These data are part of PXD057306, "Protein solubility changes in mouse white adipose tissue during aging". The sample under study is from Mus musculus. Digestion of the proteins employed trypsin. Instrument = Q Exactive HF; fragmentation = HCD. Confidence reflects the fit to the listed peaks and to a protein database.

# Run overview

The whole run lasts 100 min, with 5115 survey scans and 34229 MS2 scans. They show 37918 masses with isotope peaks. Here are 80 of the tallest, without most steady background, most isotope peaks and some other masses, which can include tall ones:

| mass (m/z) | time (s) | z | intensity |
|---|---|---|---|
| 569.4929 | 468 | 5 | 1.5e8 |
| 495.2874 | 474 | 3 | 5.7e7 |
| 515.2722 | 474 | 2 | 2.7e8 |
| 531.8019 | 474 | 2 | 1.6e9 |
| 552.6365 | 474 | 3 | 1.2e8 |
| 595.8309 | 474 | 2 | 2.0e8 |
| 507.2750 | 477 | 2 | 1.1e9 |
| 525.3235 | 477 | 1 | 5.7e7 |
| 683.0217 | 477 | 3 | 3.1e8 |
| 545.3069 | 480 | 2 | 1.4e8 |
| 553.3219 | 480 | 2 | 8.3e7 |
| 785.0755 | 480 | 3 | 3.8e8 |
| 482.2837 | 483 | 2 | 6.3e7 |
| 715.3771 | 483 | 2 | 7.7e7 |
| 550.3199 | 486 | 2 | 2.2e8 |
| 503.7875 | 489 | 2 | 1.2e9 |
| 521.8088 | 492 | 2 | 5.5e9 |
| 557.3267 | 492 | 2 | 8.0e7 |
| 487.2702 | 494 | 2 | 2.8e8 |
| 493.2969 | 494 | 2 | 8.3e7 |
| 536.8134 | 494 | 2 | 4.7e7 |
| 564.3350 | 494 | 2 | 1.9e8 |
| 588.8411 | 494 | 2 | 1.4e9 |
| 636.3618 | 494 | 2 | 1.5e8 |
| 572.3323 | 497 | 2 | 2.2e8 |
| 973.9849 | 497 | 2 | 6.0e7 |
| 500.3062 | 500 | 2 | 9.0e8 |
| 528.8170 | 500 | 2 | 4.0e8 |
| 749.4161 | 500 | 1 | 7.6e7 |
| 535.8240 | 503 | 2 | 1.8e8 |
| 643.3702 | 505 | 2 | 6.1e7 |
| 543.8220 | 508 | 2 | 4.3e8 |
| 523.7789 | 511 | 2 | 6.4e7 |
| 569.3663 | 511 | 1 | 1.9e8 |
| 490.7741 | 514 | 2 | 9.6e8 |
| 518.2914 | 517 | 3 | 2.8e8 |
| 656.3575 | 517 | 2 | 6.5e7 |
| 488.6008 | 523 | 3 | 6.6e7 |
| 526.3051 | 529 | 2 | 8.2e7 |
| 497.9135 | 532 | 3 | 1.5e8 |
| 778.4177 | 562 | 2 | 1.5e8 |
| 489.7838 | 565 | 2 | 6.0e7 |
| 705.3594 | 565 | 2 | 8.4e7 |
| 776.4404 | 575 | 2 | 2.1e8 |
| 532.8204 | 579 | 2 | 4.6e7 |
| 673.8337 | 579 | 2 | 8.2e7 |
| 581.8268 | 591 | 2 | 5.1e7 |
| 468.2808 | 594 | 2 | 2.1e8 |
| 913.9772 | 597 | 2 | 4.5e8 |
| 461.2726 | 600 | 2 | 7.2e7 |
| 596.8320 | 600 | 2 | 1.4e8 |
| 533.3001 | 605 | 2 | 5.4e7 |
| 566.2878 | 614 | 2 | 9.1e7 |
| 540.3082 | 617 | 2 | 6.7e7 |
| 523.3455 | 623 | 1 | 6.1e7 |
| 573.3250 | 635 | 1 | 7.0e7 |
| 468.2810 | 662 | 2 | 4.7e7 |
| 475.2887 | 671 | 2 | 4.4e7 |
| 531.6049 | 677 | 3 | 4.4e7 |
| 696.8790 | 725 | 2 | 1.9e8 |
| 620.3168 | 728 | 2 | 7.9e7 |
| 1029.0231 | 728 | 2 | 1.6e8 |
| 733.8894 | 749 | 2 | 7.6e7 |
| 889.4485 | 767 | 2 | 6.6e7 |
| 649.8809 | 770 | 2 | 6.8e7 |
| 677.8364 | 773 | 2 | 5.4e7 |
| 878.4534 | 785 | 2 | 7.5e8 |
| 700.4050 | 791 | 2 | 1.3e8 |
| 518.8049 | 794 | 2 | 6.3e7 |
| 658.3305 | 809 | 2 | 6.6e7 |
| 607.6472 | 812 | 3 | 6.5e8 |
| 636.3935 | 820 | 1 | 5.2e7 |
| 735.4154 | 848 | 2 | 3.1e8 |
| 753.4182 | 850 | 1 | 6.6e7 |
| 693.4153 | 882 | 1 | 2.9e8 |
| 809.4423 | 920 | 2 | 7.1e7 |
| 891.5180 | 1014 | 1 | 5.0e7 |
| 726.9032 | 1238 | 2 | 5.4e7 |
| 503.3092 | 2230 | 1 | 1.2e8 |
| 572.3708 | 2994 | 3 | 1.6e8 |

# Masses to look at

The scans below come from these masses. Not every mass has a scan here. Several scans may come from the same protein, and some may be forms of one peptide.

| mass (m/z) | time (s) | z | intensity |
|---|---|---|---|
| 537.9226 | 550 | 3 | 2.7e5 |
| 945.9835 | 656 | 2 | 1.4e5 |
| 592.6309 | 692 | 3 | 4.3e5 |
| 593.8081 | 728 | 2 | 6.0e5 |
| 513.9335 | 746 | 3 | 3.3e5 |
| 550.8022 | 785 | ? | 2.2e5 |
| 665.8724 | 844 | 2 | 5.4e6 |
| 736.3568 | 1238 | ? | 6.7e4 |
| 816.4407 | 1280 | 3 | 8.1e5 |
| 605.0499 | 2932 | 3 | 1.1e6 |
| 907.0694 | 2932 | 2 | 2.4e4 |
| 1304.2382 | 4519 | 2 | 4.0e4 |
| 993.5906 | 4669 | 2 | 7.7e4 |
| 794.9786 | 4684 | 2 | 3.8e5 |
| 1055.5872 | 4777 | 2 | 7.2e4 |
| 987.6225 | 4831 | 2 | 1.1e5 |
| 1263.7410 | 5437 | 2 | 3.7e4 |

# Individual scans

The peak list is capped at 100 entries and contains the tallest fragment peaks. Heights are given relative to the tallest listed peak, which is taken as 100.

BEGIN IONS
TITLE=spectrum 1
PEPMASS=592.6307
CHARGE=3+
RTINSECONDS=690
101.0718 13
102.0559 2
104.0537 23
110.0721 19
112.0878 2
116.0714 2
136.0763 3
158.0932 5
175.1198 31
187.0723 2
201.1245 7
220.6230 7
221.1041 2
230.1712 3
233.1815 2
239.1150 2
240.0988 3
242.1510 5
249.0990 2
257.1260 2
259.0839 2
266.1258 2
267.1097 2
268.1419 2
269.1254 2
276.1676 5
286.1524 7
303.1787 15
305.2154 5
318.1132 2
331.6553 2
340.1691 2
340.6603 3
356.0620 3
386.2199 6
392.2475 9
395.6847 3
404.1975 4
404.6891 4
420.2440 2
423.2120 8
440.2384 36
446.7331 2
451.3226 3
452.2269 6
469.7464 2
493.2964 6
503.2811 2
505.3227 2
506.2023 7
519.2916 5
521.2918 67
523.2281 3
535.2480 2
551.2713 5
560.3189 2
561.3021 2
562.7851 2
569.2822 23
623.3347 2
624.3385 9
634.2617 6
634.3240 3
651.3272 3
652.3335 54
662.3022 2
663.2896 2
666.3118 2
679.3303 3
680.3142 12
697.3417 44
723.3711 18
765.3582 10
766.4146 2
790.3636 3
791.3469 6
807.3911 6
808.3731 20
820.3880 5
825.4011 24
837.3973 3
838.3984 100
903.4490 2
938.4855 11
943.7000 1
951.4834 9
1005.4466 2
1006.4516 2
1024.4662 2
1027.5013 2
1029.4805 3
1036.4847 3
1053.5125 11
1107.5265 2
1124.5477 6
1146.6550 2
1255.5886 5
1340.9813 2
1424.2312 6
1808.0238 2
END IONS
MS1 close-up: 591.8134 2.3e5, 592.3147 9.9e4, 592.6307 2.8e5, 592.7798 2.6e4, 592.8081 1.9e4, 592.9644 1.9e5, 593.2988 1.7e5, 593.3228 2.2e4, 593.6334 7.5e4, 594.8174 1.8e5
Peak annotations: {"175.12": "y1", "303.18": "y2", "440.24": "y3", "220.62": "y3(2+)", "569.28": "y4", "697.34": "y5", "825.40": "y6", "938.49": "y7", "469.75": "y7(2+)", "1053.51": "y8", "1124.55": "y9", "1255.59": "y10", "392.25": "b1", "521.29": "b2", "652.33": "b3", "723.37": "b4", "838.40": "b5", "951.48": "b6", "158.09": "y1-NH3", "286.15": "y2-NH3", "423.21": "y3-NH3", "551.27": "y4-H2O", "679.33": "y5-H2O", "680.31": "y5-NH3", "340.17": "y5-H2O(2+)", "340.66": "y5-NH3(2+)", "807.39": "y6-H2O", "808.37": "y6-NH3", "404.20": "y6-H2O(2+)", "404.69": "y6-NH3(2+)", "1036.48": "y8-NH3", "1107.53": "y9-NH3", "503.28": "b2-H2O", "634.32": "b3-H2O", "820.39": "b5-H2O", "493.30": "a2", "624.34": "a3", "187.07": "internal AD", "239.12": "internal EH-CO", "242.15": "internal LQ", "249.10": "internal EH-H2O", "257.13": "internal QQ", "266.13": "internal HQ", "267.11": "internal EH", "318.11": "internal MAD", "523.23": "internal QQEH", "101.07": "immonium Q", "102.06": "immonium E", "104.05": "immonium M", "110.07": "immonium H", "112.09": "immonium R-NH3", "305.22": "tag ion"}
Candidate sequences:
* [TMTpro]-SEMADLQQEHQR	99%
Protein: Kinesin-like protein KIF3A (Kif3a, P28741)

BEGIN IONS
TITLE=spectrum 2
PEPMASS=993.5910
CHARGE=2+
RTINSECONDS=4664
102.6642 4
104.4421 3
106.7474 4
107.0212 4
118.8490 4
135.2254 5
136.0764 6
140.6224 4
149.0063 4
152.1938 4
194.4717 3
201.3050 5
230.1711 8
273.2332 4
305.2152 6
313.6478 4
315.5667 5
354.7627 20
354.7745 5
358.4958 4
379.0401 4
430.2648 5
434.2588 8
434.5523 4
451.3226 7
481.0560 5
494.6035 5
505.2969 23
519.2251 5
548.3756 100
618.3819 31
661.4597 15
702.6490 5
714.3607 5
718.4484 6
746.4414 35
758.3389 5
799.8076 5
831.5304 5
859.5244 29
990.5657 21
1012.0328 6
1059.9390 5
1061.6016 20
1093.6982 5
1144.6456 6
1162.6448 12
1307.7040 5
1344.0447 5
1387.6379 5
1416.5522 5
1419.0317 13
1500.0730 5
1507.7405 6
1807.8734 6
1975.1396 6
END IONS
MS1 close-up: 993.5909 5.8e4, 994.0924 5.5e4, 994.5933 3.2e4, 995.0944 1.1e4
Peak annotations: {"451.32": "y1", "548.38": "y2", "661.46": "y3", "434.26": "b1", "505.30": "b2", "618.38": "b3", "746.44": "b4", "859.52": "b5", "990.57": "b6", "1061.60": "b7", "1162.64": "b8", "1144.65": "b8-H2O", "1307.70": "b9-H2O", "718.45": "a4", "831.53": "a5", "136.08": "immonium Y", "305.22": "tag ion"}
Candidate sequences:
* [TMTpro]-EALQLMATYLPK[TMTpro]	99%
Protein: 26S proteasome non-ATPase regulatory subunit 1 (Psmd1, Q3TXS7)

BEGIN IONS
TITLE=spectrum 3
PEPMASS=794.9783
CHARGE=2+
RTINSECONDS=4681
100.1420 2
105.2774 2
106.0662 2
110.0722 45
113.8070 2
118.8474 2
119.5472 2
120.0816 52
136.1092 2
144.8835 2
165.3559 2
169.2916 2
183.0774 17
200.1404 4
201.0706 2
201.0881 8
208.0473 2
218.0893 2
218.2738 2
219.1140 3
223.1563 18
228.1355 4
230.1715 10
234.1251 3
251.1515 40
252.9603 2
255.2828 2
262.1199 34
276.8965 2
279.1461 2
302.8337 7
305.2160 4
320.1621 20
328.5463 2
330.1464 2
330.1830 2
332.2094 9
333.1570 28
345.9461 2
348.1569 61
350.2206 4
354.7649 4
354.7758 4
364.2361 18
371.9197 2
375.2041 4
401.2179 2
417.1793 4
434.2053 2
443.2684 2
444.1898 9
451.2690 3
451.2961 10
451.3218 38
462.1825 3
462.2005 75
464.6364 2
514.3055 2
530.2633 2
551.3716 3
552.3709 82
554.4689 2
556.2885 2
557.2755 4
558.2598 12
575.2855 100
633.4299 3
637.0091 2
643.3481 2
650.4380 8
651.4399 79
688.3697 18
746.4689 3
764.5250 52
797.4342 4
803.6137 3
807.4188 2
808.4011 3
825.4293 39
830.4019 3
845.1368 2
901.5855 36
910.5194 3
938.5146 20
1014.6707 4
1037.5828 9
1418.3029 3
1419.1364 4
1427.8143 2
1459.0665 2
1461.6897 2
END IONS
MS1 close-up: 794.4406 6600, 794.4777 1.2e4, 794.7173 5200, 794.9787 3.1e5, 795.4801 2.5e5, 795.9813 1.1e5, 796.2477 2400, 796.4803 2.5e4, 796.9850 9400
Peak annotations: {"451.32": "y1", "552.37": "y2", "651.44": "y3", "764.53": "y4", "901.59": "y5", "451.30": "y5(2+)", "1014.67": "y6", "201.09": "b2", "348.16": "b3", "462.20": "b4", "575.29": "b5", "688.37": "b6", "825.43": "b7", "938.51": "b8", "1037.58": "b9", "633.43": "y3-H2O", "183.08": "b2-H2O", "330.15": "b3-H2O", "444.19": "b4-H2O", "557.28": "b5-H2O", "558.26": "b5-NH3", "807.42": "b7-H2O", "808.40": "b7-NH3", "320.16": "a3", "434.21": "a4", "797.43": "a7", "910.52": "a8", "200.14": "internal NL-CO", "219.11": "internal AF", "223.16": "internal LH-CO", "228.14": "internal NL", "234.13": "internal FN-CO", "251.15": "internal LH", "262.12": "internal FN", "333.16": "internal AFN", "350.22": "internal HLV", "364.24": "internal LLH", "375.20": "internal FNL", "451.27": "internal HLVT", "110.07": "immonium H", "120.08": "immonium F", "305.22": "tag ion"}
Candidate sequences:
* [Acetyl]-SAFNLLHLVTK[TMTpro]	99%
Protein: Methionine-R-sulfoxide reductase B3, mitochondrial (Msrb3, Q8BU85)

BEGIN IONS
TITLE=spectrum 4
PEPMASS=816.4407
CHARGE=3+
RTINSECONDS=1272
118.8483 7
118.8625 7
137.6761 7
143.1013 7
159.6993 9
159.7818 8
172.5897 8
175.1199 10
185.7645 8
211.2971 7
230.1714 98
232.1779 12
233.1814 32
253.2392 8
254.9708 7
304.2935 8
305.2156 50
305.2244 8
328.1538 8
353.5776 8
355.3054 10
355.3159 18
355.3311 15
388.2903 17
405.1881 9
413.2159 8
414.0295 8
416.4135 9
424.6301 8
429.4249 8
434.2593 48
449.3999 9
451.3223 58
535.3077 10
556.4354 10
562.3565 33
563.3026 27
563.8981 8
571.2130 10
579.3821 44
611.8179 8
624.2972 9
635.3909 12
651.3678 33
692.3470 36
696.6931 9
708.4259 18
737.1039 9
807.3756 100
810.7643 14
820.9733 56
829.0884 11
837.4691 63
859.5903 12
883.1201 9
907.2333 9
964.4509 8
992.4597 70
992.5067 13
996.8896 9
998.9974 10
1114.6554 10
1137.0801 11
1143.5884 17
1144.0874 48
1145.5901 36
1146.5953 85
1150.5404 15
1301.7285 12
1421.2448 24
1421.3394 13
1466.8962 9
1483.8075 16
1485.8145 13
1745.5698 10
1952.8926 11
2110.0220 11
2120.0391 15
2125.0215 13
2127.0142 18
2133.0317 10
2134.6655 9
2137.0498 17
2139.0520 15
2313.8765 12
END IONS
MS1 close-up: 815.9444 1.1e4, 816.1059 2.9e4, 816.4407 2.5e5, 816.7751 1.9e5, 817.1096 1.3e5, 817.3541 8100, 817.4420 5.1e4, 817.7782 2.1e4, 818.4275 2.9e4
Peak annotations: {"451.32": "y1", "579.38": "y2", "708.43": "y3", "837.47": "y4", "635.39": "y5(2+)", "820.97": "y8(2+)", "434.26": "b1", "563.30": "b2", "692.35": "b3", "807.38": "b4", "992.46": "b6", "999.00": "b11(2+)", "562.36": "y2-NH3", "535.31": "a2", "810.76": "p-NH3(3+)", "305.22": "tag ion"}
Candidate sequences:
* [TMTpro]-EEEDGQWK[TMTpro]EEQK[TMTpro]	99%
Protein: Protein SEC13 homolog (Sec13, Q9D1M0)

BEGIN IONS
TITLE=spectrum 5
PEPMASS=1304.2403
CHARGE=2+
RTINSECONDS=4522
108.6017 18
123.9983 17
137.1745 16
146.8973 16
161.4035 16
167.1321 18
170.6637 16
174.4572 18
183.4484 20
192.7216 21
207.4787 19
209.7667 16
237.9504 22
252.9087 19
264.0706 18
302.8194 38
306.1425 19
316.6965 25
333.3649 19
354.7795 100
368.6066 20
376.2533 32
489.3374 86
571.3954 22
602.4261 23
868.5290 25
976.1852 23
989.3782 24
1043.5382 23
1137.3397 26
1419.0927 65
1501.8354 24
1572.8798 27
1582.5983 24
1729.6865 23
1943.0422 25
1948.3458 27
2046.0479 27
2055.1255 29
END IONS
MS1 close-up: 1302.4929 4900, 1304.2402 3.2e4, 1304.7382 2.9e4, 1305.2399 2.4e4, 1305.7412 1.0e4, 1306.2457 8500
Peak annotations: {"571.40": "y5", "868.53": "y8", "1501.84": "y15", "1572.88": "y16", "376.25": "b1", "489.34": "b2", "602.43": "b3", "2055.13": "y22-CH4SO"}
Candidate sequences:
* [TMTpro]-ALIGM[Oxidation]TAGATGAFVGTPAEVALIR	90%
Protein: Mitochondrial 2-oxoglutarate/malate carrier protein (Slc25a11, Q9CR62)

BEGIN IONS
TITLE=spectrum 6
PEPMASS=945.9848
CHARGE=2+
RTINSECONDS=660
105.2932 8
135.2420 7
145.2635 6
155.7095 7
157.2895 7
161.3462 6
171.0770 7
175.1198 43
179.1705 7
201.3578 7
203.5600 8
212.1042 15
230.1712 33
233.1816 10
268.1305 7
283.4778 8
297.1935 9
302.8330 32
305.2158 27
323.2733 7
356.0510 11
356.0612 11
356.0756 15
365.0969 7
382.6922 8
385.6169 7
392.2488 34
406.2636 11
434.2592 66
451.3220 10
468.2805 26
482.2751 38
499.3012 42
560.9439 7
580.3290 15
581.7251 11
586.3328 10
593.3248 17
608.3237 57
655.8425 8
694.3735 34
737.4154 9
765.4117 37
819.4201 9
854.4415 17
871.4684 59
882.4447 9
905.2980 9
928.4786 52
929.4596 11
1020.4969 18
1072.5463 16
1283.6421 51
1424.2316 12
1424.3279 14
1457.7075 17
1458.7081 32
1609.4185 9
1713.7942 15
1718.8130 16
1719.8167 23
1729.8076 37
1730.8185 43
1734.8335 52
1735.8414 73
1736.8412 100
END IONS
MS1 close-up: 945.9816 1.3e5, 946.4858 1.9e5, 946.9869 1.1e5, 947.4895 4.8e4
Peak annotations: {"175.12": "y1", "499.30": "y5", "586.33": "y6", "871.47": "y9", "1072.55": "y11", "1283.64": "y13", "1457.71": "y15", "434.26": "b1", "608.32": "b3", "819.42": "b5", "1020.50": "b7", "482.28": "y5-NH3", "854.44": "y9-NH3", "406.26": "a1", "580.33": "a3", "212.10": "internal PGG", "305.22": "tag ion"}
Candidate sequences:
* [TMTpro]-ESSPNSNPSTSPGGIR	90%
Protein: 5'-AMP-activated protein kinase subunit gamma-2 (Prkag2, Q91WG5)

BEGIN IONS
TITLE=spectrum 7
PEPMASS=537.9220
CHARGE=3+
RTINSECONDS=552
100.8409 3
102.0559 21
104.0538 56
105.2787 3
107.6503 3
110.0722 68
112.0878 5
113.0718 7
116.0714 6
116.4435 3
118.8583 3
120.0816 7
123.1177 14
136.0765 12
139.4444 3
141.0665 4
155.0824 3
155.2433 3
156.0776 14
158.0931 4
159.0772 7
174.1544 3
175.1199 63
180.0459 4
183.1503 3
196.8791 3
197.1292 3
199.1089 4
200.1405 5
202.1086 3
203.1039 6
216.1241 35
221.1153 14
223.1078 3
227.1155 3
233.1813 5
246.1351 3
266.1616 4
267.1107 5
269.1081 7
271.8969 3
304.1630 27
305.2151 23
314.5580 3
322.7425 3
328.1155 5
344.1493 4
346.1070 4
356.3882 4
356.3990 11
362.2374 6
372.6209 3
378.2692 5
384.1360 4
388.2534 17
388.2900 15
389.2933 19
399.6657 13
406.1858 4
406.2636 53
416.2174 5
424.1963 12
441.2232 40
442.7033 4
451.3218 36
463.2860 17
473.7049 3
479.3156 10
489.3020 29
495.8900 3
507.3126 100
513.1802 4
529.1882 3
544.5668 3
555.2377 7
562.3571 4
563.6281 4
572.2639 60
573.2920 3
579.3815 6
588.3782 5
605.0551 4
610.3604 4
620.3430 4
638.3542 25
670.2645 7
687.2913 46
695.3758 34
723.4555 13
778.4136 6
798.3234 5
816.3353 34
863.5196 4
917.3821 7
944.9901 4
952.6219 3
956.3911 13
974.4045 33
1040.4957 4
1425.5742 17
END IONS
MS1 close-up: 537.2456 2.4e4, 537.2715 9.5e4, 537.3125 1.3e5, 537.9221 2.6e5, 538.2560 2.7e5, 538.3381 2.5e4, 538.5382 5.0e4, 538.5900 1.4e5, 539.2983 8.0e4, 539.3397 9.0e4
Peak annotations: {"175.12": "y1", "304.16": "y2", "441.22": "y3", "221.12": "y3(2+)", "572.26": "y4", "687.29": "y5", "344.15": "y5(2+)", "816.34": "y6", "917.38": "y7", "974.40": "y8", "406.26": "b1", "507.31": "b2", "638.35": "b3", "695.38": "b4", "1040.50": "b7", "158.09": "y1-NH3", "424.20": "y3-NH3", "555.24": "y4-NH3", "670.26": "y5-NH3", "798.32": "y6-H2O", "399.67": "y6-H2O(2+)", "956.39": "y8-H2O", "489.30": "b2-H2O", "620.34": "b3-H2O", "778.41": "b5-H2O", "378.27": "a1", "479.32": "a2", "610.36": "a3", "141.07": "internal GT-H2O", "159.08": "internal GT", "267.11": "internal HE", "269.11": "internal MH", "384.14": "internal DMH", "513.18": "internal EDMH", "102.06": "immonium E", "104.05": "immonium M", "110.07": "immonium H", "112.09": "immonium R-NH3", "305.22": "tag ion"}
Candidate sequences:
* [TMTpro]-TTMGTEDMHER	99%
Protein: Solute carrier organic anion transporter family member 2B1 (Slco2b1, Q8BXB6)

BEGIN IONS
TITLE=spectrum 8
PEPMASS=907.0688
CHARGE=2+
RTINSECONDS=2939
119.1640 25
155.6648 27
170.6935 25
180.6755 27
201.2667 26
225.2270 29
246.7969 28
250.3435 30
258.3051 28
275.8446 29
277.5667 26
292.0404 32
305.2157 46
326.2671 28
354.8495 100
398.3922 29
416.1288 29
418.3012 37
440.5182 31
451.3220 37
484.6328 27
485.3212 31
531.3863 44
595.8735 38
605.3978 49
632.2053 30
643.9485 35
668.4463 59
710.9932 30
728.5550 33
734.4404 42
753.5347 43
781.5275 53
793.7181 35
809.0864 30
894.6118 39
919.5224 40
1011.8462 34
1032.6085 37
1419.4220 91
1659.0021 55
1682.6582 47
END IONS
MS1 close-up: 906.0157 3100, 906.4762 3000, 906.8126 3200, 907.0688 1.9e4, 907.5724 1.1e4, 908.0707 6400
Peak annotations: {"451.32": "y1", "605.40": "y3", "734.44": "y4", "919.52": "y6", "1032.61": "y7", "418.30": "b1", "531.39": "b2", "668.45": "b3", "781.53": "b4", "894.61": "b5", "595.87": "b8-H2O(2+)", "753.53": "a4", "305.22": "tag ion"}
Candidate sequences:
* [TMTpro]-ILHLLGQEGPK[TMTpro]	99%
Protein: Coatomer subunit gamma-1 (Copg1, Q9QZE5)

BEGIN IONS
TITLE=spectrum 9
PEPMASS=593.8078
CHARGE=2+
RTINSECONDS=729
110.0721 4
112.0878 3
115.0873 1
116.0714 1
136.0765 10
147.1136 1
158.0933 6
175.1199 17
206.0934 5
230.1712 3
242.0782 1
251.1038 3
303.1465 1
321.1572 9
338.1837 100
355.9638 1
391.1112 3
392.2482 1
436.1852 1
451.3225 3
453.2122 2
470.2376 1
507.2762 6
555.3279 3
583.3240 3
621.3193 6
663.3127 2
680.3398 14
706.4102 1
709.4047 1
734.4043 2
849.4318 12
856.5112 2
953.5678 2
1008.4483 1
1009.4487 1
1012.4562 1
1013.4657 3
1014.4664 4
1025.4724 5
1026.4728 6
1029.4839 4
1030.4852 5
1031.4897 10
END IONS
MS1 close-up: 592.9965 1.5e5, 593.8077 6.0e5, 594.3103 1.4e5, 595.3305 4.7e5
Peak annotations: {"175.12": "y1", "338.18": "y2", "453.21": "y3", "680.34": "y5", "392.25": "b1", "507.28": "b2", "621.32": "b3", "734.40": "b4", "849.43": "b5", "158.09": "y1-NH3", "321.16": "y2-NH3", "436.19": "y3-NH3", "663.31": "y5-NH3", "706.41": "a4", "112.09": "immonium R-NH3", "136.08": "immonium Y"}
Candidate sequences:
* [TMTpro]-SDNLDYR	99%
Protein: Oligophrenin-1 (Ophn1, Q99J31)

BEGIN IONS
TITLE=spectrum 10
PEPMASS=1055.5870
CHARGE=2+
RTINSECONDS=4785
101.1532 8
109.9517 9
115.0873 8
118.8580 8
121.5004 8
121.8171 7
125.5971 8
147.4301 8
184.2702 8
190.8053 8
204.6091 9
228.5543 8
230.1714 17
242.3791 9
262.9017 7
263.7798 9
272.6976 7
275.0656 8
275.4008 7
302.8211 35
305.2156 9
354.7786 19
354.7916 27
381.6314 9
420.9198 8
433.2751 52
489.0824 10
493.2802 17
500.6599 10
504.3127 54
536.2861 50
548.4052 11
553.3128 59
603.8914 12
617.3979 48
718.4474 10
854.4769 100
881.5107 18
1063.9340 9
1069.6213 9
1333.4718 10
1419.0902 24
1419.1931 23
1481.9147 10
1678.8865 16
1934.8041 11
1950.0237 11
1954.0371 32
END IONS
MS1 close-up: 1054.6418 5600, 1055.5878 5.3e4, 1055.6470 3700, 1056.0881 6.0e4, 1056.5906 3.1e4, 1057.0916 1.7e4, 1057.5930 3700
Peak annotations: {"553.31": "y5", "854.48": "y8", "433.28": "b1", "504.31": "b2", "617.40": "b3", "718.45": "b4", "881.51": "b5", "536.29": "y5-NH3", "305.22": "tag ion"}
Candidate sequences:
* [TMTpro]-QALTYFLDITSPPSPR	90%
Protein: Nitric oxide synthase 3 (Nos3, P70313)

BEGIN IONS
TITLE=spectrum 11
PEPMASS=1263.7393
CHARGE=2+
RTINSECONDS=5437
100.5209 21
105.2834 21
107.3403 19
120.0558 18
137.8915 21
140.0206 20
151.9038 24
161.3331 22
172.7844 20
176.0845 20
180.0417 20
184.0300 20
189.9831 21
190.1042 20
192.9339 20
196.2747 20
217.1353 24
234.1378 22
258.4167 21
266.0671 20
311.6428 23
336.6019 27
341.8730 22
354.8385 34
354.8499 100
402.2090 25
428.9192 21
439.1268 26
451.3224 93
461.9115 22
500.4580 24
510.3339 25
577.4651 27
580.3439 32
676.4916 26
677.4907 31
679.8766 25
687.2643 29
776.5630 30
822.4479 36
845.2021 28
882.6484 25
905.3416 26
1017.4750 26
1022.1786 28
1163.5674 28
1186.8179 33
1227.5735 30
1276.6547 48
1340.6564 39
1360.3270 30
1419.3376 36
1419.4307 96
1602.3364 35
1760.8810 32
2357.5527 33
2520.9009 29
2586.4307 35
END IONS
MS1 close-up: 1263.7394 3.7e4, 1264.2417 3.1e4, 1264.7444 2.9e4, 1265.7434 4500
Peak annotations: {"451.32": "y1", "677.49": "y3", "776.56": "y4", "1186.82": "y8", "580.34": "b3", "822.45": "b5", "1227.57": "b8", "1340.66": "b9", "1163.57": "b8-CH4SO", "1276.65": "b9-CH4SO"}
Candidate sequences:
* [TMTpro]-FGAQNEEM[Oxidation]LPSILVLLK[TMTpro]	90%
Protein: Coatomer subunit gamma-1 (Copg1, Q9QZE5)

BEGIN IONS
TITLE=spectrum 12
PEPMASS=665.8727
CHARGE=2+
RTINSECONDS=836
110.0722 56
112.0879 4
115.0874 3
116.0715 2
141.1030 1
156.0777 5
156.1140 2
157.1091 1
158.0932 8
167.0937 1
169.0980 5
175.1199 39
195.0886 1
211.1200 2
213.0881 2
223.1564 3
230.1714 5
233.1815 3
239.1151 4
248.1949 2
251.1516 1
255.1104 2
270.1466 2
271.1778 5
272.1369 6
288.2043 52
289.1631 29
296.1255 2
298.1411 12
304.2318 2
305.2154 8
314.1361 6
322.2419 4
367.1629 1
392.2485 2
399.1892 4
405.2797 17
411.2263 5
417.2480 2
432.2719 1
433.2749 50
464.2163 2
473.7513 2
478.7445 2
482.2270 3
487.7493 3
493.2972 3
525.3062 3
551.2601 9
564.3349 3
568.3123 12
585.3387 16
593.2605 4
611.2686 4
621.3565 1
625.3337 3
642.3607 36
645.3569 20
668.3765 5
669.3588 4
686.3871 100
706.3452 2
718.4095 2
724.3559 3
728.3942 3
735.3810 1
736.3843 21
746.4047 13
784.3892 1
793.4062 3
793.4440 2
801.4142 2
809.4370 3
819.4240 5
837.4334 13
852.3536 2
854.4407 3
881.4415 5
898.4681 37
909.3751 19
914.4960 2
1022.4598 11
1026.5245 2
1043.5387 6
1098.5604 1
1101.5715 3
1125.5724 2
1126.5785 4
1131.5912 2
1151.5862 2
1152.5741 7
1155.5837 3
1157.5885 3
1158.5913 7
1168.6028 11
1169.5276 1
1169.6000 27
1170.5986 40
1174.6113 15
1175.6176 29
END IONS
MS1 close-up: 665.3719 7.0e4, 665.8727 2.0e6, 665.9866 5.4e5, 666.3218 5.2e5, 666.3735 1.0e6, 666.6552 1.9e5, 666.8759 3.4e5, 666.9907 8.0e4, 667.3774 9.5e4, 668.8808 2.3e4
Peak annotations: {"175.12": "y1", "288.20": "y2", "417.25": "y3", "585.34": "y5", "686.39": "y6", "801.41": "y7", "898.47": "y8", "433.27": "b1", "645.36": "b3", "746.40": "b4", "914.50": "b6", "1043.54": "b7", "157.11": "y1-H2O", "158.09": "y1-NH3", "271.18": "y2-NH3", "568.31": "y5-NH3", "668.38": "y6-H2O", "669.36": "y6-NH3", "784.39": "y7-NH3", "881.44": "y8-NH3", "728.39": "b4-H2O", "405.28": "a1", "718.41": "a4", "141.10": "internal PA-CO", "169.10": "internal PA", "213.09": "internal PD", "270.15": "internal TPA", "296.13": "internal PDT-H2O", "298.14": "internal PAE", "314.14": "internal PDT", "399.19": "internal TPAE", "411.23": "internal PAEL", "482.23": "internal PDTPA", "611.27": "internal PDTPAE", "112.09": "immonium R-NH3", "305.22": "tag ion"}
Candidate sequences:
* [TMTpro]-QPDTPAELR	99%
Protein: Maleylacetoacetate isomerase (Gstz1, Q9WVL0)

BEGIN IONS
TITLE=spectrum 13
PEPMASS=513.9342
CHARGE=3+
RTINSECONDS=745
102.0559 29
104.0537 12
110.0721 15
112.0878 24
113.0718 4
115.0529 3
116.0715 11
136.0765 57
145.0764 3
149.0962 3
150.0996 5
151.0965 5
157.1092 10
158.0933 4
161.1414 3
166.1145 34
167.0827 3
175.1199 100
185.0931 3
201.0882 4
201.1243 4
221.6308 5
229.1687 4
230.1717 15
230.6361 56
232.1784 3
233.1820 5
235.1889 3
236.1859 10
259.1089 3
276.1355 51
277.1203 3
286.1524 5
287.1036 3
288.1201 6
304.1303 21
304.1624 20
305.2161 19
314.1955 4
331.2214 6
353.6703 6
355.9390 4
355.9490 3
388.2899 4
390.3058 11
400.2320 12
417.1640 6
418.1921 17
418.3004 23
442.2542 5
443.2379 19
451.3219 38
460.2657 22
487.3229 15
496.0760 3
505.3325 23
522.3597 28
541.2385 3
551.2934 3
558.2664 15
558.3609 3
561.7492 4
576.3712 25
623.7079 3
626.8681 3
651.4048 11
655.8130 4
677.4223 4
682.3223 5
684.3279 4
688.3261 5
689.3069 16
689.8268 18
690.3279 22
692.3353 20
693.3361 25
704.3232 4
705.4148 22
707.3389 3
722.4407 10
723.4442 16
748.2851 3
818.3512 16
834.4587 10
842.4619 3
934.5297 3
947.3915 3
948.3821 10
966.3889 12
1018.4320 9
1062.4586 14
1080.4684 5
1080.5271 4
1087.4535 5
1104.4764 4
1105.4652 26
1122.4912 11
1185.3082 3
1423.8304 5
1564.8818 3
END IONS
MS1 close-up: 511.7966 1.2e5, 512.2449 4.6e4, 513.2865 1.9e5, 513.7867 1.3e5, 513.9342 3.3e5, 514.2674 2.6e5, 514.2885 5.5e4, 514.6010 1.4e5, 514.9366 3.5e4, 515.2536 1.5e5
Peak annotations: {"175.12": "y1", "331.22": "y2", "166.11": "y2(2+)", "460.27": "y3", "230.64": "y3(2+)", "353.67": "y5(2+)", "418.19": "y6(2+)", "1122.49": "y9", "561.75": "y9(2+)", "418.30": "b1", "505.33": "b2", "576.37": "b3", "705.41": "b4", "834.46": "b5", "1080.53": "b7", "157.11": "y1-H2O", "158.09": "y1-NH3", "314.20": "y2-NH3", "442.25": "y3-H2O", "443.24": "y3-NH3", "221.63": "y3-H2O(2+)", "558.27": "y4-NH3", "688.33": "y5-H2O", "689.31": "y5-NH3", "818.35": "y6-NH3", "947.39": "y7-NH3", "1018.43": "y8-NH3", "1104.48": "y9-H2O", "1105.47": "y9-NH3", "487.32": "b2-H2O", "558.36": "b3-H2O", "390.31": "a1", "677.42": "a4", "201.09": "internal AE", "286.15": "internal ER", "288.12": "internal SAE", "417.16": "internal SAEE", "102.06": "immonium E", "104.05": "immonium M", "112.09": "immonium R-NH3", "305.22": "tag ion"}
Candidate sequences:
* [TMTpro]-LSAEEMDERR	99%
Protein: Ras GTPase-activating-like protein IQGAP2 (Iqgap2, Q3UQ44)

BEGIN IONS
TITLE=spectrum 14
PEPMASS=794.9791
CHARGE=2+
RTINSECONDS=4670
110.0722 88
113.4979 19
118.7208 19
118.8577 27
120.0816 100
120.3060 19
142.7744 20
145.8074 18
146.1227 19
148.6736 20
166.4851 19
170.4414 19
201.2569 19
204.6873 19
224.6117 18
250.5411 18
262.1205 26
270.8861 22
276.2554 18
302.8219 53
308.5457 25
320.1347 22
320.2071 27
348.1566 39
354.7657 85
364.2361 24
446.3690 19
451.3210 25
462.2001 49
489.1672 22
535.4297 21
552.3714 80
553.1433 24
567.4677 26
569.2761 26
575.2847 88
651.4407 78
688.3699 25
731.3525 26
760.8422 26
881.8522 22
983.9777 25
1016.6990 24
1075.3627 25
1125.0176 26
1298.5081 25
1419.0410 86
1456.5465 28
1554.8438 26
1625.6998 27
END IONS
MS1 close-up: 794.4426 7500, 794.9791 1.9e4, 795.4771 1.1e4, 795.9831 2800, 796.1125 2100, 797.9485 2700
Same precursor as scan 3 and at about the same time. The peaks in common include scan 3's b3, b4, b5, b6, y1, y2 and y3.
Peak annotations: {"451.32": "y1", "552.37": "y2", "651.44": "y3", "348.16": "b3", "462.20": "b4", "575.28": "b5", "688.37": "b6", "364.24": "internal LLH", "110.07": "immonium H", "120.08": "immonium F"}
Candidate sequences:
* [Acetyl]-SAFNLLHLVTK[TMTpro]	99%
Protein: Methionine-R-sulfoxide reductase B3, mitochondrial (Msrb3, Q8BU85)

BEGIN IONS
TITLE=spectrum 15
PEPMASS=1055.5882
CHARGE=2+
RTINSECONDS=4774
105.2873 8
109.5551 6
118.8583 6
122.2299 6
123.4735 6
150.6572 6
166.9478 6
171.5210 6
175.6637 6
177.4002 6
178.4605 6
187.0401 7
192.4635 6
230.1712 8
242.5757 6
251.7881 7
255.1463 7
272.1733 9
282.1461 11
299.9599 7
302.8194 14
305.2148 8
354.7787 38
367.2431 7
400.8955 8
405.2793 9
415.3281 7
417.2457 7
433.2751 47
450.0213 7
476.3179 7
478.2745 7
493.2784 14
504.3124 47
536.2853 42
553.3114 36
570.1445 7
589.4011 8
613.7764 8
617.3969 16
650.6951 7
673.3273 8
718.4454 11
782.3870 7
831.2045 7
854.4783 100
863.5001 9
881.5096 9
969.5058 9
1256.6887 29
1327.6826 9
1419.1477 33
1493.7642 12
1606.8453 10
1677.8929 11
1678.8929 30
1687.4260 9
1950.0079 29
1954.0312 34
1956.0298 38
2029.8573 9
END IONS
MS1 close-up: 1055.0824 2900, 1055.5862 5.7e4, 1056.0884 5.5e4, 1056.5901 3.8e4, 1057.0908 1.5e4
The same precursor as scan 10 and at about the same time. Shared peaks include scan 10's b1, b2, b3, b4, b5, y5 and y8.
Peak annotations: {"272.17": "y2", "553.31": "y5", "854.48": "y8", "969.51": "y9", "1493.76": "y13", "1606.85": "y14", "1677.89": "y15", "433.28": "b1", "504.31": "b2", "617.40": "b3", "718.45": "b4", "881.51": "b5", "1256.69": "b8", "255.15": "y2-NH3", "536.29": "y5-NH3", "863.50": "b5-H2O", "405.28": "a1", "476.32": "a2", "589.40": "a3", "282.15": "internal SPP", "305.21": "tag ion"}
Candidate sequences:
* [TMTpro]-QALTYFLDITSPPSPR	99%
Protein: Nitric oxide synthase 3 (Nos3, P70313)

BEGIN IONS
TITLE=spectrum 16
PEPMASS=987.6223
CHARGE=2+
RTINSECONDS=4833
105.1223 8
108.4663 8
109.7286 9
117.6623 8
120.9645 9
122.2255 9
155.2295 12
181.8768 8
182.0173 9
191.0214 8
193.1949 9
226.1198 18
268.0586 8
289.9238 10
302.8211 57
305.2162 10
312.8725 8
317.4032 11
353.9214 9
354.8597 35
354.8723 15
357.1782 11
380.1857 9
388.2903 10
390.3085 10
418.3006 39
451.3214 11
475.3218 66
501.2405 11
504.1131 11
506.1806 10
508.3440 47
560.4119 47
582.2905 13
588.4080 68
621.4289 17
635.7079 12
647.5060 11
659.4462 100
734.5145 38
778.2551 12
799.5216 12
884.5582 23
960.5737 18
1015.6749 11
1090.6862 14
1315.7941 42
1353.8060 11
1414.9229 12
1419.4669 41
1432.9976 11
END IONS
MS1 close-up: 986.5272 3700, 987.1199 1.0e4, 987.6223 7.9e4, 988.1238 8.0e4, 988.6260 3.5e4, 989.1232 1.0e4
Peak annotations: {"451.32": "y1", "508.34": "y2", "621.43": "y3", "734.51": "y4", "1090.69": "y7", "1315.79": "y9", "418.30": "b1", "475.32": "b2", "588.41": "b3", "659.45": "b4", "884.56": "b6", "1353.81": "b10", "960.57": "y6-NH3", "390.31": "a1", "560.41": "a3", "226.12": "internal PQ", "357.18": "internal IQD", "582.29": "internal PQIQD", "305.22": "tag ion"}
Candidate sequences:
* [TMTpro]-LGIAPQIQDLLGK[TMTpro]	99%
Protein: Ras GTPase-activating-like protein IQGAP2 (Iqgap2, Q3UQ44)

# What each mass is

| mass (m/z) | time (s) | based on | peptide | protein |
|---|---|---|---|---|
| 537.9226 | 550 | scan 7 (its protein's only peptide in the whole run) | [TMTpro]-TTMGTEDMHER | Slco2b1 (rests on one peptide) |
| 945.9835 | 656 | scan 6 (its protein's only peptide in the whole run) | [TMTpro]-ESSPNSNPSTSPGGIR | Prkag2 (rests on one peptide) |
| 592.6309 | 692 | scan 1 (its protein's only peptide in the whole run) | [TMTpro]-SEMADLQQEHQR | Kif3a (rests on one peptide) |
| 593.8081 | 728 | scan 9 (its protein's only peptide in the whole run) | [TMTpro]-SDNLDYR | Ophn1 (rests on one peptide) |
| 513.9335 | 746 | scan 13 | [TMTpro]-LSAEEMDERR | Iqgap2 |
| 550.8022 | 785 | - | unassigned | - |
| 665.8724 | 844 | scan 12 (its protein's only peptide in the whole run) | [TMTpro]-QPDTPAELR | Gstz1 (rests on one peptide) |
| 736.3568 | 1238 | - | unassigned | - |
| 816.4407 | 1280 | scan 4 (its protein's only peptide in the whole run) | [TMTpro]-EEEDGQWK[TMTpro]EEQK[TMTpro] | Sec13 (rests on one peptide) |
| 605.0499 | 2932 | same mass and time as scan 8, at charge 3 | [TMTpro]-ILHLLGQEGPK[TMTpro] | Copg1 |
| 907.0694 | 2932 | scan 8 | [TMTpro]-ILHLLGQEGPK[TMTpro] | Copg1 |
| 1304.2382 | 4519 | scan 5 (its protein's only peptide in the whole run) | [TMTpro]-ALIGM[Oxidation]TAGATGAFVGTPAEVALIR | Slc25a11 (rests on one peptide) |
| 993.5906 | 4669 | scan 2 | [TMTpro]-EALQLMATYLPK[TMTpro] | Psmd1 |
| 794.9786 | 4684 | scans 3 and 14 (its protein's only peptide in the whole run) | [Acetyl]-SAFNLLHLVTK[TMTpro] | Msrb3 (rests on one peptide) |
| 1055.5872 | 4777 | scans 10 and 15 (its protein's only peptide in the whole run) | [TMTpro]-QALTYFLDITSPPSPR | Nos3 (rests on one peptide) |
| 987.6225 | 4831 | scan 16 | [TMTpro]-LGIAPQIQDLLGK[TMTpro] | Iqgap2 |
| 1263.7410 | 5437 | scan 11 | [TMTpro]-FGAQNEEM[Oxidation]LPSILVLLK[TMTpro] | Copg1 |

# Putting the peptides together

- Scans 8 and 11: 2 peptides of Coatomer subunit gamma-1 (Copg1, Q9QZE5). These scans cover residues 455-465 and 498-514 of its 874 residues.
- Scans 13 and 16: 2 peptides of Ras GTPase-activating-like protein IQGAP2 (Iqgap2, Q3UQ44). These scans cover residues 23-32 and 159-171 of its 1575 residues.